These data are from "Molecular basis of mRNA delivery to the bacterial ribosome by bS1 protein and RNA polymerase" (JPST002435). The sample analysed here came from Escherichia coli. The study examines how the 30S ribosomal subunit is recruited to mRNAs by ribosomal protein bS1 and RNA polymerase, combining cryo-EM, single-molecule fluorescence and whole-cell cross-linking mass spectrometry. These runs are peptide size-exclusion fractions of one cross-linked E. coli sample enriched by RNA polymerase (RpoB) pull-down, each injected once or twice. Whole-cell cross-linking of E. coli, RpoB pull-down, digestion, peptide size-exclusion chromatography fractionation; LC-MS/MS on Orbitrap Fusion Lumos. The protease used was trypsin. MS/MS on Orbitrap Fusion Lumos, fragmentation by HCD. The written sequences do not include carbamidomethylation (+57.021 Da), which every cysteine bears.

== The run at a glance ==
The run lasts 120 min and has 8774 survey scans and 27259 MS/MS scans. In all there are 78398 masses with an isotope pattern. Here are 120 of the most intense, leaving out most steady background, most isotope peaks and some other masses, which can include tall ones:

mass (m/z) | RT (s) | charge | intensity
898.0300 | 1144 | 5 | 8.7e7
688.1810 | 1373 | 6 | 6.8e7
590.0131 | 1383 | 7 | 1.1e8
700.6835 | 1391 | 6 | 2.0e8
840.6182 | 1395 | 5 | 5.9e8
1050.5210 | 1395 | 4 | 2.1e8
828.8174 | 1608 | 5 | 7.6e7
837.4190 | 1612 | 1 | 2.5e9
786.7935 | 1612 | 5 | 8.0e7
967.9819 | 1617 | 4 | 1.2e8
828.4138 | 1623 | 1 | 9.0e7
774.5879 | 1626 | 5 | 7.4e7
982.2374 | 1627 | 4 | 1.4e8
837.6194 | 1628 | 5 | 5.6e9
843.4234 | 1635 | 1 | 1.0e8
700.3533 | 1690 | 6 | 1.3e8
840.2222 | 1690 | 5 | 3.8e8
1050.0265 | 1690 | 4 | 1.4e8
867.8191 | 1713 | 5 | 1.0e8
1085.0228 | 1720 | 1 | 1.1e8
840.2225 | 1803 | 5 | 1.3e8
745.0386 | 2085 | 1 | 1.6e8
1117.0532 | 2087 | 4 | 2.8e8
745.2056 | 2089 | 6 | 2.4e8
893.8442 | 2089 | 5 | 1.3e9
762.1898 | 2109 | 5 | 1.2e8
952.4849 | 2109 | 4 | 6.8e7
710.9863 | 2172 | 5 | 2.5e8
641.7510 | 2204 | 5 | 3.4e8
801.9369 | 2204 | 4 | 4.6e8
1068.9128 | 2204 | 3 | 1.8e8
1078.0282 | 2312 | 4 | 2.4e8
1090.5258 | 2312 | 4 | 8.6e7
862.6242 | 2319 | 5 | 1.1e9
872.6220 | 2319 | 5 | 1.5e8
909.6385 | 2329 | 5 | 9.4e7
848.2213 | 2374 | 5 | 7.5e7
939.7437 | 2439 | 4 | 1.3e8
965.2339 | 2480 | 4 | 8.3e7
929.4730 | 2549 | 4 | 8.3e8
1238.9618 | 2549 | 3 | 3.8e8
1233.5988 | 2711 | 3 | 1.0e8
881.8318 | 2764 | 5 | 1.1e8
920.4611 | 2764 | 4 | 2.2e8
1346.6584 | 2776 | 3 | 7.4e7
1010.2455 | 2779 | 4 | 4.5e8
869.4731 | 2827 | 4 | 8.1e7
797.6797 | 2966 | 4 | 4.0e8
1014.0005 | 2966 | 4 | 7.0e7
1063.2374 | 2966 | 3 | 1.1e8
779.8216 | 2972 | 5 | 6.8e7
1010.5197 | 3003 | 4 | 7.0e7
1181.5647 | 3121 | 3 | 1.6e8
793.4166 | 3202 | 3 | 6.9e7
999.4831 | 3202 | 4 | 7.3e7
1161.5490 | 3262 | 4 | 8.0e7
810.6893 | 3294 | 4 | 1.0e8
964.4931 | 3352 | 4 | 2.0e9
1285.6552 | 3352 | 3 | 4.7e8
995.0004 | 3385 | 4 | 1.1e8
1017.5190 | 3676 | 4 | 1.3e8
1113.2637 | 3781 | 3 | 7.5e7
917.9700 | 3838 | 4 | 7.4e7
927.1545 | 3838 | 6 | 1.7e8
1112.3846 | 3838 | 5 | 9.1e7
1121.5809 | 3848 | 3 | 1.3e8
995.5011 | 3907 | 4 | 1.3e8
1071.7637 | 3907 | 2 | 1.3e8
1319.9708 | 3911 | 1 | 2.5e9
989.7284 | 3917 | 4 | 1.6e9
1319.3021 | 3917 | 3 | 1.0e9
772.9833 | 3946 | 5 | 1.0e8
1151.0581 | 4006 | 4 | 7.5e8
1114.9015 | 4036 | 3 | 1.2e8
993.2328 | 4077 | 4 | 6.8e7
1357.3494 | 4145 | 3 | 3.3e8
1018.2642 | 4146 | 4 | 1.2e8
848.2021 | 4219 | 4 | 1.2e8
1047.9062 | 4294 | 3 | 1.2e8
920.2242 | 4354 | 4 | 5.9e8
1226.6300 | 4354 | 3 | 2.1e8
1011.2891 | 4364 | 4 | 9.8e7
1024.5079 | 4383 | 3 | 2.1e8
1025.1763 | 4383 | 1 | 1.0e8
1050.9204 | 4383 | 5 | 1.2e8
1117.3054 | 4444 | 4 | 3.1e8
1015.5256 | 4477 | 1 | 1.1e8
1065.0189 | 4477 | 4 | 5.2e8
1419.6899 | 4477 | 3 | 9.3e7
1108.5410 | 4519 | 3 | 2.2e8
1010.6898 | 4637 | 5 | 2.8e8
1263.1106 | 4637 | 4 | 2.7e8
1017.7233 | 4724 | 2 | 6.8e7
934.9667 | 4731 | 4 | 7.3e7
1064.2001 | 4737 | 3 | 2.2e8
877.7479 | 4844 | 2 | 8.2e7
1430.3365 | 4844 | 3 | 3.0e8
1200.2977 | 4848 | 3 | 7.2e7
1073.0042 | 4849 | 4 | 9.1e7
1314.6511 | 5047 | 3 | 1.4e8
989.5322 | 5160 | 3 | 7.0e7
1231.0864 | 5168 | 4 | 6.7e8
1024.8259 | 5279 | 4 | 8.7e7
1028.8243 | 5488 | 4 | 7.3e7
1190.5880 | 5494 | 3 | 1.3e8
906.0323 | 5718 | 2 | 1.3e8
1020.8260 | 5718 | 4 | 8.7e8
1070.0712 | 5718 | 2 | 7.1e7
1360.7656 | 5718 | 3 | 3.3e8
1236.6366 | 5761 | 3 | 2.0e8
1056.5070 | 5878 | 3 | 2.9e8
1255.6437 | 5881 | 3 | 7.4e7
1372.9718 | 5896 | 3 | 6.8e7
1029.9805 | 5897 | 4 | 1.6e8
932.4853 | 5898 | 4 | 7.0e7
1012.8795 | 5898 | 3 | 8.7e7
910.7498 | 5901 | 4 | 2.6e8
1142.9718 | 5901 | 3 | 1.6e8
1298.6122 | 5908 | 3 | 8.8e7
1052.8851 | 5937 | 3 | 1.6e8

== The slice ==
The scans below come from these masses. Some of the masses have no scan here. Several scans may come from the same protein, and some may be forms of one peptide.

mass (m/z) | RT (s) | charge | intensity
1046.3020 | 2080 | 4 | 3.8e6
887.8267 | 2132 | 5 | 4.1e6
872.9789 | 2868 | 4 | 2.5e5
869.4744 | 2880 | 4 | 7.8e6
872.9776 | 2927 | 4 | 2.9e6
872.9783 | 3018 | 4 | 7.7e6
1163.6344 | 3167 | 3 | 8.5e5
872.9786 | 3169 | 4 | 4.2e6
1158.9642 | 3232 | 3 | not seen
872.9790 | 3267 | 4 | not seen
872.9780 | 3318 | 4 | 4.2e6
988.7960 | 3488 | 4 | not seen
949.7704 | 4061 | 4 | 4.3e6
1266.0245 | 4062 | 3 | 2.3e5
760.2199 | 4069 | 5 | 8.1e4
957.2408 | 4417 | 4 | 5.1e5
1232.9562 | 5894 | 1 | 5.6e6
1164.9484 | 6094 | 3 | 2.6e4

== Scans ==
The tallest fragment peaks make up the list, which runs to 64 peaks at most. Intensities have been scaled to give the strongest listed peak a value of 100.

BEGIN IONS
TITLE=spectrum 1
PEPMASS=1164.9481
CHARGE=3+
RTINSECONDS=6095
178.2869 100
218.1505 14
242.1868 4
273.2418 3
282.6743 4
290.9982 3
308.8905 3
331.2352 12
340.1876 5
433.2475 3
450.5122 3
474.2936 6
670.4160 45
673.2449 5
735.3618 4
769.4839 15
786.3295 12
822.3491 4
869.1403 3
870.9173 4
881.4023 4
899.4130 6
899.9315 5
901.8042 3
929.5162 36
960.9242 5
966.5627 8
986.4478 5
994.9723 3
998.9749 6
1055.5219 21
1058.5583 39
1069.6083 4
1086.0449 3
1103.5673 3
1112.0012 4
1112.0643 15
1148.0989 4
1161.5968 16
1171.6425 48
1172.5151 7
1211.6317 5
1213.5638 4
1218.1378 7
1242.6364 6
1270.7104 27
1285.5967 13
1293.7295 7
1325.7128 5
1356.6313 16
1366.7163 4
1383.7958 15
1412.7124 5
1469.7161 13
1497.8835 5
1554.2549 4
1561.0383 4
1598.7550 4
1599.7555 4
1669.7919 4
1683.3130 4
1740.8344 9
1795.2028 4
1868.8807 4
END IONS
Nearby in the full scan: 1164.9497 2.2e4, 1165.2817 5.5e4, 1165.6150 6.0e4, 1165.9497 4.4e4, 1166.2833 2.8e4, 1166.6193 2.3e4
Marked peaks:
y2 +AK 218.1505
y3 +L 331.2352
y4 +E[Methyl] 474.2936
y6 +PV 670.4160
y7 +V 769.4839
y8 +C 929.5162
y9 +E 1058.5583
y10 +L 1171.6425
y11 +V 1270.7104
y12 +L 1383.7958
b7 673.2449
b8 +L 786.3295
b9 +L 899.4130
b10 +S 986.4478
b12 +DA 1172.5151
b13 +L 1285.5967
b14 +A 1356.6313
b15 +L 1469.7161
b16 +E 1598.7550
b17 +A 1669.7919
b18 +A 1740.8344
b20 +GA 1868.8807
b9-H2O 881.4023
PVE[Methyl] internal 340.1876
b16 13C 1599.7555
Leading candidate: GDEAGDQLLSDALALEAAGAQLLVLECVPVE[Methyl]LAK - 90%

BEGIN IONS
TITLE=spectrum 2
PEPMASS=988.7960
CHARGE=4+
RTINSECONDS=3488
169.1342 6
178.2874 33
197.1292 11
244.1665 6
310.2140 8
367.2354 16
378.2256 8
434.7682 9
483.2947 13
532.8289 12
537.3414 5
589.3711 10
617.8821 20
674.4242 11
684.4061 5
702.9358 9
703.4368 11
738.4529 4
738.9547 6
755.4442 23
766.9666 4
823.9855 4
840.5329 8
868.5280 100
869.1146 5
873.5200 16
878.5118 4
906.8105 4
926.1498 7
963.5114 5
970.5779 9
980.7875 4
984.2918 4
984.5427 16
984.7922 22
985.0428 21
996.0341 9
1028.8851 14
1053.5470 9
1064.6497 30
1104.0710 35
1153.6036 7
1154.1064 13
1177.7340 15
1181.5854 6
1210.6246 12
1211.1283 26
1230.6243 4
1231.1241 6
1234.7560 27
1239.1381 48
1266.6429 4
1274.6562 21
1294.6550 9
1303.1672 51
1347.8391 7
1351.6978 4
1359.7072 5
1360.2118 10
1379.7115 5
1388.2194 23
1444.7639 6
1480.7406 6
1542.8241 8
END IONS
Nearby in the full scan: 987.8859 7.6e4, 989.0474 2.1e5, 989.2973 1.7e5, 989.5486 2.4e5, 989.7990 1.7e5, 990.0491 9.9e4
Marked peaks:
y2 +PK 244.1665
y14 1480.7406
y19^2+ 996.0341
y20^2+ +D 1053.5470
y21^2+ +T 1104.0710
y22^2+ +V 1153.6036
y23^2+ +N 1210.6246
y24^2+ +G 1239.1381
y25^2+ +A 1274.6562
y26^2+ +G 1303.1672
y26^3+ 869.1146
y27^2+ +I 1359.7072
y27^3+ 906.8105
y28^2+ +G 1388.2194
y29^2+ +I 1444.7639
y29^3+ 963.5114
y31^2+ +PV 1542.8241
y31^3+ 1028.8851
b6 684.4061
b7 +A 755.4442
b7^2+ 378.2256
b8 +I 868.5280
b8^2+ 434.7682
b9^2+ +P 483.2947
b10 +V 1064.6497
b10^2+ 532.8289
b11 +I 1177.7340
b11^2+ 589.3711
b12 +G 1234.7560
b12^2+ 617.8821
b13 +I 1347.8391
b13^2+ 674.4242
b14^2+ +G 702.9358
b15^2+ +A 738.4529
b16^2+ +G 766.9666
b17^2+ +N 823.9855
b18^2+ +V 873.5200
y24-NH3^2+ 1230.6243
y26-NH3^2+ 1294.6550
y28-NH3^2+ 1379.7115
a8 840.5329
precursor-H2O^4+ 984.2918
precursor-NH3^4+ 984.5427
PV-CO internal 169.1342
PV internal 197.1292
IPV internal 310.2140
PVIG internal 367.2354
PVIGIG internal 537.3414
b14^2+ 13C 703.4368
b15^2+ 13C 738.9547
precursor-NH3^4+ 13C 984.7922
precursor-NH3^4+ 13C2 985.0428
y22^2+ 13C 1154.1064
y23^2+ 13C 1211.1283
y24-NH3^2+ 13C 1231.1241
y27^2+ 13C 1360.2118
Leading candidate: RITEALAIPVIGIGAGNVTDGQILVMHDAFGITGGHIPK - 90%

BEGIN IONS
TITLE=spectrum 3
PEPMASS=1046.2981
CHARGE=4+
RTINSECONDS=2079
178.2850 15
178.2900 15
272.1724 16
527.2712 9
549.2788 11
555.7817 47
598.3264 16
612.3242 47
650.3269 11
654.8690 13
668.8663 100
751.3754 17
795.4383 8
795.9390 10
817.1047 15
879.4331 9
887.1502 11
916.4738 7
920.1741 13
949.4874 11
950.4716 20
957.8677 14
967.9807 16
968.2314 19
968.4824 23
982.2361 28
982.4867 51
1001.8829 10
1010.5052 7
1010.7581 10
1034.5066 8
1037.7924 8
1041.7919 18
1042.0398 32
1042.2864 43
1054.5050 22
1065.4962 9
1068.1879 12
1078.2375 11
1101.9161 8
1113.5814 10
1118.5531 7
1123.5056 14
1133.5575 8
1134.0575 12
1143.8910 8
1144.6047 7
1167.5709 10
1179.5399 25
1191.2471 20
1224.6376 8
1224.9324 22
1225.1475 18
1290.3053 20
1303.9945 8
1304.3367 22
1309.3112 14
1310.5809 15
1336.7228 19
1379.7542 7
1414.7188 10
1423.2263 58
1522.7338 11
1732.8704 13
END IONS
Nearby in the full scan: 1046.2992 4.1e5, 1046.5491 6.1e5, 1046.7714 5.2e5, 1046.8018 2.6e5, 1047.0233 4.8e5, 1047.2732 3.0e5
Marked peaks:
y2 +PR 272.1724
y5 +GGY 549.2788
y6 +T 650.3269
y7 +T 751.3754
y8 +Q 879.4331
y9 +A 950.4716
y10 +D 1065.4962
y11 +N 1179.5399
y12 +M 1310.5809
y14 +VL 1522.7338
y16 +PI 1732.8704
y21^2+ 1133.5575
y27^2+ 1423.2263
b8 916.4738
b9^2+ +H 527.2712
b10^2+ +G 555.7817
b11^2+ +L 612.3242
b12 +L 1336.7228
b12^2+ 668.8663
b15^2+ +PGV 795.4383
b23^2+ 1225.1475
b23^3+ 817.1047
b25^3+ +PI 887.1502
b26^2+ +V 1379.7542
b26^3+ 920.1741
b27^3+ +L 957.8677
b37^3+ 1303.9945
y27-NH3^2+ 1414.7188
precursor-NH3^4+ 1041.7919
b15^2+ 13C 795.9390
precursor-NH3^4+ 13C 1042.0398
precursor-NH3^4+ 13C2 1042.2864
y21^2+ 13C 1134.0575
b37^3+ 13C 1304.3367
Leading candidate: TTDRELLSHGLLPGVVQVPHNGQPIVLMNDAQTTGGYPR at M+1 - 99%

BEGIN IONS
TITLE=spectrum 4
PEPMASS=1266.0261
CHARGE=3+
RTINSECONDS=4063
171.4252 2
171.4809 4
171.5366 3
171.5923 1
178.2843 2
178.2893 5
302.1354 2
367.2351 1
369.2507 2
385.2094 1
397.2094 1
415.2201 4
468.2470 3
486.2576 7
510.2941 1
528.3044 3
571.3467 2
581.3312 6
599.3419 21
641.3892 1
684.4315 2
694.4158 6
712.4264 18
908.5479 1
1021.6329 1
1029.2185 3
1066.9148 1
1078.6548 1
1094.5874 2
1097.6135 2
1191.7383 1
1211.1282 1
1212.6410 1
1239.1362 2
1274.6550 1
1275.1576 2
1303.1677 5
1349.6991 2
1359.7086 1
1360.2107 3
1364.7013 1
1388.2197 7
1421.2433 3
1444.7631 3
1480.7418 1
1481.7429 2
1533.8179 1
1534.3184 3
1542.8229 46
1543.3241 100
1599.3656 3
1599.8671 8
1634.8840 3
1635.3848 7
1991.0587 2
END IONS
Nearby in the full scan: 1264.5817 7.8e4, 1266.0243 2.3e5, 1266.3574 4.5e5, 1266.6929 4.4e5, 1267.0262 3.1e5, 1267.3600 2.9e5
Against scan 2, this peptide measures about 156.10 Da lighter. Recurring here: scan 2's y14, y24^2+, y25^2+, y26^2+, y27^2+, y28^2+, y29^2+ and y31^2+. Moved by the same mass: scan 2's b6 to 528.3044 (b5 here), b7 to 599.3419 (b6 here), b8 to 712.4264 (b7 here), b10 to 908.5479 (b9 here), b11 to 1021.6329 (b10 here).
Marked peaks:
y11 1097.6135
y12 +D 1212.6410
y13 +H 1349.6991
y14 +M 1480.7418
y24^2+ 1239.1362
y25^2+ +A 1274.6550
y26^2+ +G 1303.1677
y27^2+ +I 1359.7086
y28^2+ +G 1388.2197
y29^2+ +I 1444.7631
y31^2+ +PV 1542.8229
y32^2+ +I 1599.3656
y33^2+ +A 1634.8840
b4 415.2201
b5 +L 528.3044
b6 +A 599.3419
b7 +I 712.4264
b9 +PV 908.5479
b10 +I 1021.6329
b11 +G 1078.6548
b12 +I 1191.7383
y31-H2O^2+ 1533.8179
y31-NH3^2+ 1534.3184
b4-H2O 397.2094
b5-H2O 510.2941
b6-H2O 581.3312
b7-H2O 694.4158
a6 571.3467
a7 684.4315
TEA internal 302.1354
PVIG internal 367.2351
ALAI internal 369.2507
EALA internal 385.2094
y25^2+ 13C 1275.1576
y27^2+ 13C 1360.2107
y14 13C 1481.7429
y31^2+ 13C 1543.3241
y32^2+ 13C 1599.8671
y33^2+ 13C 1635.3848
Leading candidate: ITEALAIPVIGIGAGNVTDGQILVMHDAFGITGGHIPK - 90%

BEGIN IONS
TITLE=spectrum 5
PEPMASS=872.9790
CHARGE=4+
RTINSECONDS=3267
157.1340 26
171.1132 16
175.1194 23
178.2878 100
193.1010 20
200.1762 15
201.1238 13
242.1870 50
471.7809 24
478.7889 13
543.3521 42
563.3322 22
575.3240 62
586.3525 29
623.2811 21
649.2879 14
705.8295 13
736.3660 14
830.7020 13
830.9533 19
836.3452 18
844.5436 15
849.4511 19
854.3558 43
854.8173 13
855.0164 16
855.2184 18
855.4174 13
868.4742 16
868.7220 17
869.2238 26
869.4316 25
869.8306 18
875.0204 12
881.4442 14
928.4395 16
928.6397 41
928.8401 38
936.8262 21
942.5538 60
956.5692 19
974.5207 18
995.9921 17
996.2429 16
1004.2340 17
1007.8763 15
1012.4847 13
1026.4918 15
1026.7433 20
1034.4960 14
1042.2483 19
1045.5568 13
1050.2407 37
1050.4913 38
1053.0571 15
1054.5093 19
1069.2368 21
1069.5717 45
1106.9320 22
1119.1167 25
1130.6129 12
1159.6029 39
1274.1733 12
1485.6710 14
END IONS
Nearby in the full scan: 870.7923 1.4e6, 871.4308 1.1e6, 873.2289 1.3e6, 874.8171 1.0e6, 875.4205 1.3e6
Marked peaks: no ion series assigned
Leading candidate: no confident match

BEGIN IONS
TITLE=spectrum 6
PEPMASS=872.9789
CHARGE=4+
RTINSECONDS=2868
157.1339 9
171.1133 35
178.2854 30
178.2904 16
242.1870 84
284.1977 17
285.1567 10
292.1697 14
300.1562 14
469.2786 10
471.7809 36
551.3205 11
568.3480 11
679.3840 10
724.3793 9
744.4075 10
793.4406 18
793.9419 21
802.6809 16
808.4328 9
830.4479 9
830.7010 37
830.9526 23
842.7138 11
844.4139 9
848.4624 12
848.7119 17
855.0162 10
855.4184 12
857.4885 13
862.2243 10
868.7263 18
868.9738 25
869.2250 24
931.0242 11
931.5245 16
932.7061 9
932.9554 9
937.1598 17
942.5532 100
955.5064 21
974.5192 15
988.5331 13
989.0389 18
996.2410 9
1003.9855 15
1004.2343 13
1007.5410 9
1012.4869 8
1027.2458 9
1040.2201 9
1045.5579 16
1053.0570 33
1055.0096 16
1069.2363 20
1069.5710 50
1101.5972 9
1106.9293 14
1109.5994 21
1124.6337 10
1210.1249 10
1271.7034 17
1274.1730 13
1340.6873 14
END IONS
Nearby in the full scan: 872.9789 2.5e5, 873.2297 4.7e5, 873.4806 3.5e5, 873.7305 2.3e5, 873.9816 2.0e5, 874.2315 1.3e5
Marked peaks: no ion series assigned
Leading candidate: unassigned

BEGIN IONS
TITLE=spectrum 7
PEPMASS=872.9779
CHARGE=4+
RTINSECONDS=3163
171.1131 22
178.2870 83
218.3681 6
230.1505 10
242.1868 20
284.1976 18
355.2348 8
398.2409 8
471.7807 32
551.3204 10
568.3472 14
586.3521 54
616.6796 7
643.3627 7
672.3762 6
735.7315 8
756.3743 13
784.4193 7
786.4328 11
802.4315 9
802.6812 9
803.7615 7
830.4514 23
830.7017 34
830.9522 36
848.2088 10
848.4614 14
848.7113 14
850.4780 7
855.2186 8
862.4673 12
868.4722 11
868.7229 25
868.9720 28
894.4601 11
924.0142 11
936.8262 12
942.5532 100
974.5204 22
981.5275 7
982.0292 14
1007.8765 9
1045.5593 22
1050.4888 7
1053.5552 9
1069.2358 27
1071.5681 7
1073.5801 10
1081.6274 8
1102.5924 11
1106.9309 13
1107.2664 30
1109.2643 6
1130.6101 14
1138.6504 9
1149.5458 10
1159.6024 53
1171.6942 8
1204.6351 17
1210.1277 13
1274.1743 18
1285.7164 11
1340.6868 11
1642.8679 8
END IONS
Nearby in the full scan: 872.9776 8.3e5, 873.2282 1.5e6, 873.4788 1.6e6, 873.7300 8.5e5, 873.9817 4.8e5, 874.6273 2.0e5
Marked peaks:
y8 942.5532
y8^2+ 471.7807
y10 +TK 1171.6942
y10^2+ 586.3521
y12^2+ +GD 672.3762
y14^2+ +VE 786.4328
y15^2+ +K 850.4780
y16^2+ +F 924.0142
y17^2+ +D 981.5275
y19^2+ +IE 1102.5924
y20^3+ +F 784.4193
y21^2+ +G 1204.6351
y23^2+ +E[Methyl]E 1340.6868
y24^3+ +K 936.8262
y25^3+ +L 974.5204
y27^3+ +NV 1045.5593
y28^3+ +A 1069.2358
y29^3+ +I 1106.9309
y29^4+ 830.4514
y30^3+ +A 1130.6101
y30^4+ 848.2088
b2 +VA 171.1131
b3 +I 284.1976
b4 +A 355.2348
b6 +NV 568.3472
b10 1081.6274
b11 +G 1138.6504
b12 +F 1285.7164
b12^2+ 643.3627
b15 +IED 1642.8679
b19^2+ 1073.5801
b21^2+ +GD 1159.6024
b22^2+ +T 1210.1277
b23^2+ +K 1274.1743
y2-H2O 242.1868
b6-NH3 551.3204
precursor-H2O^4+ 868.4722
precursor-NH3^4+ 868.7229
TK internal 230.1505
IANV internal 398.2409
y29^4+ 13C 830.7017
y29^4+ 13C2 830.9522
y30^4+ 13C 848.4614
y30^4+ 13C2 848.7113
precursor-NH3^4+ 13C 868.9720
y17^2+ 13C 982.0292
y29^3+ 13C 1107.2664
Leading candidate: VAIANVLKE[Methyl]EGFIEDFKVEGDTKPELELTLK - 45% or VAIANVLKEE[Methyl]GFIEDFKVEGDTKPELELTLK - 45%
The site of the modification is ambiguous.

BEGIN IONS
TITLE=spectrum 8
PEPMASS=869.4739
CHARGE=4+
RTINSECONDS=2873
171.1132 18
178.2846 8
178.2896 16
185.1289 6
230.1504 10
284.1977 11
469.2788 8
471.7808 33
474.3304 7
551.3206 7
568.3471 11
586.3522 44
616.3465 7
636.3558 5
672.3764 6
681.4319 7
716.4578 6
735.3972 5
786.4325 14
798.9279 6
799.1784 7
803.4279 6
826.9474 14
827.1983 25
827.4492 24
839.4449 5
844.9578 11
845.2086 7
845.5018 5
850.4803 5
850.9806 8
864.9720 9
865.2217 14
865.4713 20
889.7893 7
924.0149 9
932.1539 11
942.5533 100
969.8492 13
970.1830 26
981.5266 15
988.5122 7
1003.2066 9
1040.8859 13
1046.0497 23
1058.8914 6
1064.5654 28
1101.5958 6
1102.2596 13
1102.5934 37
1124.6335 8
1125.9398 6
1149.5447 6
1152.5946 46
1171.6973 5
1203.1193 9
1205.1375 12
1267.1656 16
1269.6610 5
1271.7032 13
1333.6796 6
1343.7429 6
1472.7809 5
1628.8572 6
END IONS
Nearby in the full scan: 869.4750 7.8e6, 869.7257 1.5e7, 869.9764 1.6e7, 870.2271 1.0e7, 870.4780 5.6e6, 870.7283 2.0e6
Marked peaks:
y4 474.3304
y6 +LE 716.4578
y7 +E 845.5018
y8 +P 942.5533
y8^2+ 471.7808
y10 +TK 1171.6973
y10^2+ 586.3522
y12 +GD 1343.7429
y12^2+ 672.3764
y13 +E 1472.7809
y14^2+ +V 786.4325
y15^2+ +K 850.4803
y16^2+ +F 924.0149
y16^3+ 616.3465
y17^2+ +D 981.5266
y18^2+ +E 1046.0497
y19^2+ +I 1102.5934
y19^3+ 735.3972
y21^3+ +GF 803.4279
y23^2+ +EE 1333.6796
y24^3+ +K 932.1539
y25^3+ +L 969.8492
y27^3+ +NV 1040.8859
y28^3+ +A 1064.5654
y29^3+ +I 1102.2596
y29^4+ 826.9474
y30^3+ +A 1125.9398
b2 +VA 171.1132
b3 +I 284.1977
b5 +AN 469.2788
b6 +V 568.3471
b7 +L 681.4319
b11 1124.6335
b12 +F 1271.7032
b12^2+ 636.3558
b15 +IED 1628.8572
b21^2+ 1152.5946
b22^2+ +T 1203.1193
b23^2+ +K 1267.1656
b6-NH3 551.3206
precursor-H2O^4+ 864.9720
precursor-NH3^4+ 865.2217
AI internal 185.1289
TK internal 230.1504
y29^4+ 13C 827.1983
y29^4+ 13C2 827.4492
y15^2+ 13C 850.9806
precursor-NH3^4+ 13C 865.4713
y25^3+ 13C 970.1830
Leading candidate: VAIANVLKEEGFIEDFKVEGDTKPELELTLK - 99%

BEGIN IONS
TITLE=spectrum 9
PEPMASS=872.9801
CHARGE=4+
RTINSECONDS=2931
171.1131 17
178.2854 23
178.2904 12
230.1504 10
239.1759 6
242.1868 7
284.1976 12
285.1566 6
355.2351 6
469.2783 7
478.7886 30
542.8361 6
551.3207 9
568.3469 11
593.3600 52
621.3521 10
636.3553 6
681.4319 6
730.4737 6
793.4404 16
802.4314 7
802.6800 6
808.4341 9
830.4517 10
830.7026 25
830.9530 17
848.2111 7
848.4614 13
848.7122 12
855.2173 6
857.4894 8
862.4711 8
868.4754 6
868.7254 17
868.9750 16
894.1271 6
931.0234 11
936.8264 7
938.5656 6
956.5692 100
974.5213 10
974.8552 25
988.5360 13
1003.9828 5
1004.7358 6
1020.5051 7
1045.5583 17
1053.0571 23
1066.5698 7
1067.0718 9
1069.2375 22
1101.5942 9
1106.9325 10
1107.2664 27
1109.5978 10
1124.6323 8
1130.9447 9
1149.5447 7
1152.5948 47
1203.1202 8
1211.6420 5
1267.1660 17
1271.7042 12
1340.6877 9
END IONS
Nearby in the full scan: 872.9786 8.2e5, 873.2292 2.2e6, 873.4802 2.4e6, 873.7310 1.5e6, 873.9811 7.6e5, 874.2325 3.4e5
Against scan 8, the neutral mass is about 14.02 Da heavier. Shared peaks include scan 8's b6, b7, b11, b12, b12^2+, b21^2+, b22^2+ and b23^2+. Shifted by that mass, divided by the ion's charge: scan 8's y6 to 730.4737, y8 to 956.5692, y8^2+ to 478.7886, y10^2+ to 593.3600, y14^2+ to 793.4404.
Marked peaks:
y6 730.4737
y8 +PE 956.5692
y8^2+ 478.7886
y9^2+ +K 542.8361
y10^2+ +T 593.3600
y14^2+ 793.4404
y15^2+ +K 857.4894
y16^2+ +F 931.0234
y17^2+ +D 988.5360
y18^2+ +E 1053.0571
y19^2+ +I 1109.5978
y21^2+ +GF 1211.6420
y23^2+ +EE 1340.6877
y23^3+ 894.1271
y24^3+ +K 936.8264
y25^3+ +L 974.5213
y27^3+ +NV 1045.5583
y28^3+ +A 1069.2375
y29^3+ +I 1106.9325
y29^4+ 830.4517
y30^4+ +A 848.2111
b2 +VA 171.1131
b3 +I 284.1976
b4 +A 355.2351
b5 +N 469.2783
b6 +V 568.3469
b7 +L 681.4319
b9 +KE 938.5656
b11 +EG 1124.6323
b12 +F 1271.7042
b12^2+ 636.3553
b19^2+ 1066.5698
b21^2+ +GD 1152.5948
b22^2+ +T 1203.1202
b23^2+ +K 1267.1660
y2-H2O 242.1868
b6-NH3 551.3207
precursor-H2O^4+ 868.4754
precursor-NH3^4+ 868.7254
TK internal 230.1504
ANV internal 285.1566
y29^4+ 13C 830.7026
y29^4+ 13C2 830.9530
y30^4+ 13C 848.4614
y30^4+ 13C2 848.7122
precursor-NH3^4+ 13C 868.9750
y25^3+ 13C 974.8552
b19^2+ 13C 1067.0718
y29^3+ 13C 1107.2664
Leading candidate: VAIANVLKEEGFIEDFKVEGDTKPELE[Methyl]LTLK - 80%

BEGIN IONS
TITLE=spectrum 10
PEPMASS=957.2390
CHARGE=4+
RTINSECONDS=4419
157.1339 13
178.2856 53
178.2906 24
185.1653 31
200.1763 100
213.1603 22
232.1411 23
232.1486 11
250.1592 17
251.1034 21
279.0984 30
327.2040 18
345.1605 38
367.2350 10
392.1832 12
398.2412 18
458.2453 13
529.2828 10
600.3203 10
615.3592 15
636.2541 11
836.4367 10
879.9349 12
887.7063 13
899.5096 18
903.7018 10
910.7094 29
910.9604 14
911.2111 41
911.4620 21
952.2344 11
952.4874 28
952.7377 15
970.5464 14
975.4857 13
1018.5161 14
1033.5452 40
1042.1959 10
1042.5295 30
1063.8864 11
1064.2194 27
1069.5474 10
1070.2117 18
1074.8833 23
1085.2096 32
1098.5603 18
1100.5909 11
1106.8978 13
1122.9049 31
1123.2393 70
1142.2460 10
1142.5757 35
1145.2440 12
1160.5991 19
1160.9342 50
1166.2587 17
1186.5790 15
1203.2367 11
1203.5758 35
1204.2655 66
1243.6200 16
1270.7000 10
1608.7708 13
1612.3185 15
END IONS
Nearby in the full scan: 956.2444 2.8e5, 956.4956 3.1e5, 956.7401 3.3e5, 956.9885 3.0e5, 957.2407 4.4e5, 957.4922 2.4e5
Marked peaks:
y18^2+ 1033.5452
y26^3+ 1018.5161
y27^3+ +A 1042.1959
y28^3+ +E 1085.2096
y29^3+ +I 1122.9049
y30^3+ +I 1160.5991
y31^4+ +C 910.7094
b3 +IAC 345.1605
b4 +I 458.2453
b15^2+ 879.9349
a2 157.1339
precursor-H2O^4+ 952.2344
precursor-NH3^4+ 952.4874
y31^4+ 13C 910.9604
y31^4+ 13C2 911.2111
y31^4+ 13C3 911.4620
precursor-NH3^4+ 13C 952.7377
y27^3+ 13C 1042.5295
y29^3+ 13C 1123.2393
y30^3+ 13C 1160.9342
Leading candidate: IACIIEADM[Oxidation]YHLAQIPLGQPIHFVQCSLEEALK at M+2 - 30%

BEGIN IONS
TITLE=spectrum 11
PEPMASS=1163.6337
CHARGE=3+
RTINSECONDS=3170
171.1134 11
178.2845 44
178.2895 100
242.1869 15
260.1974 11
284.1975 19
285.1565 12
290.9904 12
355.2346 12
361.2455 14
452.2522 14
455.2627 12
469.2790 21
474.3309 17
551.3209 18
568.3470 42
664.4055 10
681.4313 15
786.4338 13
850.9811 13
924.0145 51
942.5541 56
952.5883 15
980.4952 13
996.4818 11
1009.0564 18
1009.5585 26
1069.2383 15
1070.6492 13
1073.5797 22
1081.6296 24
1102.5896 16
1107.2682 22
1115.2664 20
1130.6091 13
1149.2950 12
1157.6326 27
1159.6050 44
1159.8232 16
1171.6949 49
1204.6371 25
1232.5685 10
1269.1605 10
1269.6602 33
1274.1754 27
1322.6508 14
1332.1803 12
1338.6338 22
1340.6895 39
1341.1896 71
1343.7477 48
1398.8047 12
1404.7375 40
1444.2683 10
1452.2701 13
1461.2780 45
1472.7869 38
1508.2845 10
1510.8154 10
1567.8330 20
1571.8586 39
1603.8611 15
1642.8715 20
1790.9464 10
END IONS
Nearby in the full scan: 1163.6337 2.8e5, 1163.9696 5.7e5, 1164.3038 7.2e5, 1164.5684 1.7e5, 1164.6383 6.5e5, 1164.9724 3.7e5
Relative to scan 8, this peptide measures about 14.01 Da heavier. The peaks in common include scan 8's y4, y8, y10, y12, y13, y14^2+, y16^2+ and y19^2+. Shifted by that mass, divided by the ion's charge: scan 8's b15 to 1642.8715, b21^2+ to 1159.6050, b23^2+ to 1274.1754, y23^2+ to 1340.6895, y28^3+ to 1069.2383.
Marked peaks:
y2 +LK 260.1974
y3 +T 361.2455
y4 +L 474.3309
y8 942.5541
y9 +K 1070.6492
y10 +T 1171.6949
y12 +GD 1343.7477
y13 +E 1472.7869
y14 +V 1571.8586
y14^2+ 786.4338
y16^2+ +FK 924.0145
y19^2+ +IED 1102.5896
y21^2+ +GF 1204.6371
y22^2+ +E 1269.1605
y23^2+ +E[Methyl] 1340.6895
y24^2+ +K 1404.7375
y25^2+ +L 1461.2780
y26^2+ +V 1510.8154
y27^2+ +N 1567.8330
y28^3+ +A 1069.2383
y30^3+ +AI 1130.6091
b2 +VA 171.1134
b3 +I 284.1975
b4 +A 355.2346
b5 +N 469.2790
b6 +V 568.3470
b7 +L 681.4313
b9 +KE[Methyl] 952.5883
b10 +E 1081.6296
b13 +GFI 1398.8047
b15 +ED 1642.8715
b18^2+ +FKV 1009.0564
b19^2+ +E 1073.5797
b21^2+ +GD 1159.6050
b23^2+ +TK 1274.1754
b27^2+ 1508.2845
y2-H2O 242.1869
y23-NH3^2+ 1332.1803
y25-H2O^2+ 1452.2701
b5-NH3 452.2522
b6-NH3 551.3209
b7-NH3 664.4055
precursor-H2O^3+ 1157.6326
ANV internal 285.1565
b18^2+ 13C 1009.5585
y23^2+ 13C 1341.1896
Leading candidate: VAIANVLKE[Methyl]EGFIEDFKVEGDTKPELELTLK - 85%

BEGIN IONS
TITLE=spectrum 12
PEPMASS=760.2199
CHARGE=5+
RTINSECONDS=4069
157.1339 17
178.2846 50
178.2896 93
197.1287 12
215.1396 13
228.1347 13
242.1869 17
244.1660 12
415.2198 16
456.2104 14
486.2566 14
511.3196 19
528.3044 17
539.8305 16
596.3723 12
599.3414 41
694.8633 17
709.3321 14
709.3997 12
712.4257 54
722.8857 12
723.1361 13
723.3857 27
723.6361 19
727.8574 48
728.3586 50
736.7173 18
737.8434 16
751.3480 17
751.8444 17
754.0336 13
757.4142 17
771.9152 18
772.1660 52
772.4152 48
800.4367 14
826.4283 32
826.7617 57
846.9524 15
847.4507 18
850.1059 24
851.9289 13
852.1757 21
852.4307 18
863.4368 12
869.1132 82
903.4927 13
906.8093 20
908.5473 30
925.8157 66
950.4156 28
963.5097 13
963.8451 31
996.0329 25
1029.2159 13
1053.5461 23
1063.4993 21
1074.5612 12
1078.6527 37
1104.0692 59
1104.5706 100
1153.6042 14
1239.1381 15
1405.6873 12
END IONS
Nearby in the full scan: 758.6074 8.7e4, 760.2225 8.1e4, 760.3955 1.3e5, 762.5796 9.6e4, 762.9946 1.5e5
Marked peaks:
y2 +PK 244.1660
y7 709.3997
y16^2+ 846.9524
y17^2+ +I 903.4927
y19^2+ +GQ 996.0329
y20^2+ +D 1053.5461
y21^2+ +T 1104.0692
y22^2+ +V 1153.6042
y24^2+ +GN 1239.1381
y24^3+ 826.4283
y25^3+ +A 850.1059
y26^3+ +G 869.1132
y27^3+ +I 906.8093
y28^3+ +G 925.8157
y29^3+ +I 963.5097
b2 +IT 215.1396
b4 +EA 415.2198
b5 +L 528.3044
b6 +A 599.3414
b7 +I 712.4257
b9 +PV 908.5473
b11 +IG 1078.6527
b2-H2O 197.1287
GIG internal 228.1347
y24^3+ 13C 826.7617
y16^2+ 13C 847.4507
y29^3+ 13C 963.8451
y21^2+ 13C 1104.5706
Leading candidate: ITEALAIPVIGIGAGNVTDGQILVMHDAFGITGGHIPK at M+1 - 98%

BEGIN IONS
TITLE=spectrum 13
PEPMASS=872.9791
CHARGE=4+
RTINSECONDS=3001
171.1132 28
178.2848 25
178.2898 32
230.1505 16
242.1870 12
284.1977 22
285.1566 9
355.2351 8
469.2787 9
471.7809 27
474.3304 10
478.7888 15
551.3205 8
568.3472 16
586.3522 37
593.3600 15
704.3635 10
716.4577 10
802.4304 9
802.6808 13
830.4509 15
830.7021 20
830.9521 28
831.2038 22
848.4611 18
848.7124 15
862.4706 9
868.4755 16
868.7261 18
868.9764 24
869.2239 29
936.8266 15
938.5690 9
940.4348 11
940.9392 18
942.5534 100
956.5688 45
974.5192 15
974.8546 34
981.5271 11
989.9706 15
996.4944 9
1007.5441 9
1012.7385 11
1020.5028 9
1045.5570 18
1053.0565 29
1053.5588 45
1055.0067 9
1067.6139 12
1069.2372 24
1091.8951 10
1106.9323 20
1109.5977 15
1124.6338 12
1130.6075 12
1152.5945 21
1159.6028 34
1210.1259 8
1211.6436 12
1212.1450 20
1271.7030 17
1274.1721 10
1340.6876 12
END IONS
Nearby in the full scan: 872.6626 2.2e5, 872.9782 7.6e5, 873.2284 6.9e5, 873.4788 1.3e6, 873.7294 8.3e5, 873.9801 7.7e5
Same neutral mass as scan 11, at another charge, but 3 min earlier. A modification may sit on another residue here, which would move the fragments between the two sites. The peaks in common include scan 11's b6, b21^2+, b23^2+, y4, y8, y23^2+, y28^3+ and y30^3+.
Marked peaks:
y4 474.3304
y6 +LE 716.4577
y8 +PE 942.5534
y8^2+ 471.7809
y10^2+ +TK 586.3522
y17^2+ 981.5271
y18^2+ +E[Methyl] 1053.0565
y19^2+ +I 1109.5977
y21^2+ +GF 1211.6436
y23^2+ +EE 1340.6876
y24^3+ +K 936.8266
y25^3+ +L 974.5192
y26^3+ +V 1007.5441
y27^3+ +N 1045.5570
y28^3+ +A 1069.2372
y29^3+ +I 1106.9323
y29^4+ 830.4509
y30^3+ +A 1130.6075
b2 +VA 171.1132
b3 +I 284.1977
b4 +A 355.2351
b5 +N 469.2787
b6 +V 568.3472
b9 +LKE 938.5690
b10 +E 1067.6139
b11 +G 1124.6338
b12 +F 1271.7030
b21^2+ 1159.6028
b22^2+ +T 1210.1259
b23^2+ +K 1274.1721
y2-H2O 242.1870
b6-NH3 551.3205
precursor-H2O^4+ 868.4755
precursor-NH3^4+ 868.7261
TK internal 230.1505
ANV internal 285.1566
y29^4+ 13C 830.7021
y29^4+ 13C2 830.9521
y29^4+ 13C3 831.2038
precursor-NH3^4+ 13C 868.9764
precursor-NH3^4+ 13C2 869.2239
y25^3+ 13C 974.8546
y18^2+ 13C 1053.5588
y21^2+ 13C 1212.1450
Leading candidate: VAIANVLKEEGFIE[Methyl]DFKVEGDTKPELELTLK - 75% or VAIANVLKEEGFIEDFKVE[Methyl]GDTKPELELTLK - 5%
The site of the modification is ambiguous.

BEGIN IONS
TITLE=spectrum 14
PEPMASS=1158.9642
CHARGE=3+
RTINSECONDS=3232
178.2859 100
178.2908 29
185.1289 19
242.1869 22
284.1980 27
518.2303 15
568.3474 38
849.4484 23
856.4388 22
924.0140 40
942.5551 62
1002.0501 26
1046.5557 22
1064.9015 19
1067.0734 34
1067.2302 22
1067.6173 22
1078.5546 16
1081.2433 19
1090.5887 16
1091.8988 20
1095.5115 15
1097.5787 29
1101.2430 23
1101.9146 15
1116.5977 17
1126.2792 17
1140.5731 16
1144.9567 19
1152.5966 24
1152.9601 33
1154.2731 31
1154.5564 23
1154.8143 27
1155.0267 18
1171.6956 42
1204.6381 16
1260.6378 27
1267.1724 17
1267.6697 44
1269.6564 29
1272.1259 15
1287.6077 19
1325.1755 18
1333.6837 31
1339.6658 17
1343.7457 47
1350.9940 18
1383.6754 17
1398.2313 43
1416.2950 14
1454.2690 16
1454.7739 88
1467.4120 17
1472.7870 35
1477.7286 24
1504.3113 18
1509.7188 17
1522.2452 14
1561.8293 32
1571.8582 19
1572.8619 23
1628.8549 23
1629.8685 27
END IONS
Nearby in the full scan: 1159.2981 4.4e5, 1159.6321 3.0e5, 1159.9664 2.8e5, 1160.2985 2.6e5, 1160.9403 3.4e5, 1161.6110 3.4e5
The same neutral mass as scan 8, at another charge, but 6 min later. Recurring here: that scan's b21^2+, b23^2+, y8, y10, y12, y13, y16^2+ and y23^2+.
Marked peaks:
y8 942.5551
y10 +TK 1171.6956
y12 +GD 1343.7457
y13 +E 1472.7870
y14 +V 1571.8582
y16^2+ +FK 924.0140
y21^2+ 1204.6381
y23^2+ +EE 1333.6837
y25^2+ +LK 1454.2690
b3 +VAI 284.1980
b6 +ANV 568.3474
b10 1067.6173
b15 1628.8549
b18^2+ +FKV 1002.0501
b21^2+ +EGD 1152.5966
b23^2+ +TK 1267.1724
y2-H2O 242.1869
y13-H2O 1454.7739
y22-NH3^2+ 1260.6378
y23-NH3^2+ 1325.1755
precursor-H2O^3+ 1152.9601
b23^2+ 13C 1267.6697
y14 13C 1572.8619
b15 13C 1629.8685
Leading candidate: VAIANVLKEEGFIEDFKVEGDTKPELELTLK - 90%

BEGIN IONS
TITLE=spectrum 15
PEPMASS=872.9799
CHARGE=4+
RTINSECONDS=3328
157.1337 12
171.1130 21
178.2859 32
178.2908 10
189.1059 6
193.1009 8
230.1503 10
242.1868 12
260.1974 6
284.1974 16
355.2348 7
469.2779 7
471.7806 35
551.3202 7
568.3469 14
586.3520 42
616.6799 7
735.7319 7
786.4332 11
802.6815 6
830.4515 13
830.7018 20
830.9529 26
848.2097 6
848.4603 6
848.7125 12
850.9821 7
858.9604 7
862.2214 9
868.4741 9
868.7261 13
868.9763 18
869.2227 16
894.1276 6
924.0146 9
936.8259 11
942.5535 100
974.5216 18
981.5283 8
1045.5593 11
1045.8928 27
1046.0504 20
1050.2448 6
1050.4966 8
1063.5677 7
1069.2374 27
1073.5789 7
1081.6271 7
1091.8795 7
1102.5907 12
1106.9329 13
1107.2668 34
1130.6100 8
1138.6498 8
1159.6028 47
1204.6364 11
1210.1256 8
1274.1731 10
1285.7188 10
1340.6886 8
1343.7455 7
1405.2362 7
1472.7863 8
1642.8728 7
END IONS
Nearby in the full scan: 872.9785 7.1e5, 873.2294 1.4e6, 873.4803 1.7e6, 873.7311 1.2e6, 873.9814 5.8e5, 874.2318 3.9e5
Marked peaks:
y2 +LK 260.1974
y8 942.5535
y8^2+ 471.7806
y10^2+ +TK 586.3520
y12 +GD 1343.7455
y13 +E 1472.7863
y14^2+ +V 786.4332
y16^2+ +FK 924.0146
y17^2+ +D 981.5283
y18^2+ +E 1046.0504
y19^2+ +I 1102.5907
y21^2+ +GF 1204.6364
y23^2+ +EE[Methyl] 1340.6886
y23^3+ 894.1276
y24^3+ +K 936.8259
y25^3+ +L 974.5216
y27^3+ +NV 1045.5593
y28^3+ +A 1069.2374
y29^3+ +I 1106.9329
y29^4+ 830.4515
y30^3+ +A 1130.6100
y30^4+ 848.2097
b2 +VA 171.1130
b3 +I 284.1974
b4 +A 355.2348
b5 +N 469.2779
b6 +V 568.3469
b10 1081.6271
b11 +G 1138.6498
b12 +F 1285.7188
b15 +IED 1642.8728
b19^2+ 1073.5789
b21^2+ +GD 1159.6028
b22^2+ +T 1210.1256
b23^2+ +K 1274.1731
y2-H2O 242.1868
b6-NH3 551.3202
precursor-H2O^4+ 868.4741
precursor-NH3^4+ 868.7261
TK internal 230.1503
y29^4+ 13C 830.7018
y29^4+ 13C2 830.9529
y30^4+ 13C 848.4603
y30^4+ 13C2 848.7125
precursor-NH3^4+ 13C 868.9763
precursor-NH3^4+ 13C2 869.2227
y27^3+ 13C 1045.8928
y29^3+ 13C 1107.2668
Leading candidate: VAIANVLKEE[Methyl]GFIEDFKVEGDTKPELELTLK - 45% or VAIANVLKE[Methyl]EGFIEDFKVEGDTKPELELTLK - 45%
The site of the modification is ambiguous.

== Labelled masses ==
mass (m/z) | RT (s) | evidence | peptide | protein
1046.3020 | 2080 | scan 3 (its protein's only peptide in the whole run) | TTDRELLSHGLLPGVVQVPHNGQPIVLMNDAQTTGGYPR at M+1 | pxpC (rests on one peptide)
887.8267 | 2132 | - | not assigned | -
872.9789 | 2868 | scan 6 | not assigned | -
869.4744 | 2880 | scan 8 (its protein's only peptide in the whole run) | VAIANVLKEEGFIEDFKVEGDTKPELELTLK | rpsH (rests on one peptide)
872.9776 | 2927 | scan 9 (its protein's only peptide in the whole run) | VAIANVLKEEGFIEDFKVEGDTKPELE[Methyl]LTLK (uncertain) | rpsH, if the peptide is right (rests on one peptide)
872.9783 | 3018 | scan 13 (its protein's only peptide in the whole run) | VAIANVLKEEGFIE[Methyl]DFKVEGDTKPELELTLK (uncertain) | rpsH, if the peptide is right (rests on one peptide)
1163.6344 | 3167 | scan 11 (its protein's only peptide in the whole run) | VAIANVLKE[Methyl]EGFIEDFKVEGDTKPELELTLK | rpsH (rests on one peptide)
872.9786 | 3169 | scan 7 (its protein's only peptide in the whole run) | VAIANVLKE[Methyl]EGFIEDFKVEGDTKPELELTLK (site uncertain) | rpsH (rests on one peptide)
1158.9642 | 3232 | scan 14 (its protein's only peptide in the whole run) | VAIANVLKEEGFIEDFKVEGDTKPELELTLK | rpsH (rests on one peptide)
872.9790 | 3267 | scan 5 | not assigned | -
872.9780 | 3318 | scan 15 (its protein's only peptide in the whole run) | VAIANVLKEE[Methyl]GFIEDFKVEGDTKPELELTLK (site uncertain) | rpsH (rests on one peptide)
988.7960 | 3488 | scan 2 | RITEALAIPVIGIGAGNVTDGQILVMHDAFGITGGHIPK | panB
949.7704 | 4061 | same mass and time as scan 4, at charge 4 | ITEALAIPVIGIGAGNVTDGQILVMHDAFGITGGHIPK | panB
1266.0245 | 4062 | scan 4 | ITEALAIPVIGIGAGNVTDGQILVMHDAFGITGGHIPK | panB
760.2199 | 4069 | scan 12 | ITEALAIPVIGIGAGNVTDGQILVMHDAFGITGGHIPK at M+1 | panB
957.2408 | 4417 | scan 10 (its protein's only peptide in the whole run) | IACIIEADM[Oxidation]YHLAQIPLGQPIHFVQCSLEEALK at M+2 (only a guess) | pxpC, if the peptide is right (rests on one peptide)
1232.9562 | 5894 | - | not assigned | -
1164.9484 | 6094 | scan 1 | GDEAGDQLLSDALALEAAGAQLLVLECVPVE[Methyl]LAK | panB

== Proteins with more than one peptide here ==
- Scans 1, 2, 4 and 12: 3 peptides of 3-methyl-2-oxobutanoate hydroxymethyltransferase (panB, P31057). These scans cover residues 156-228 of its 264 residues.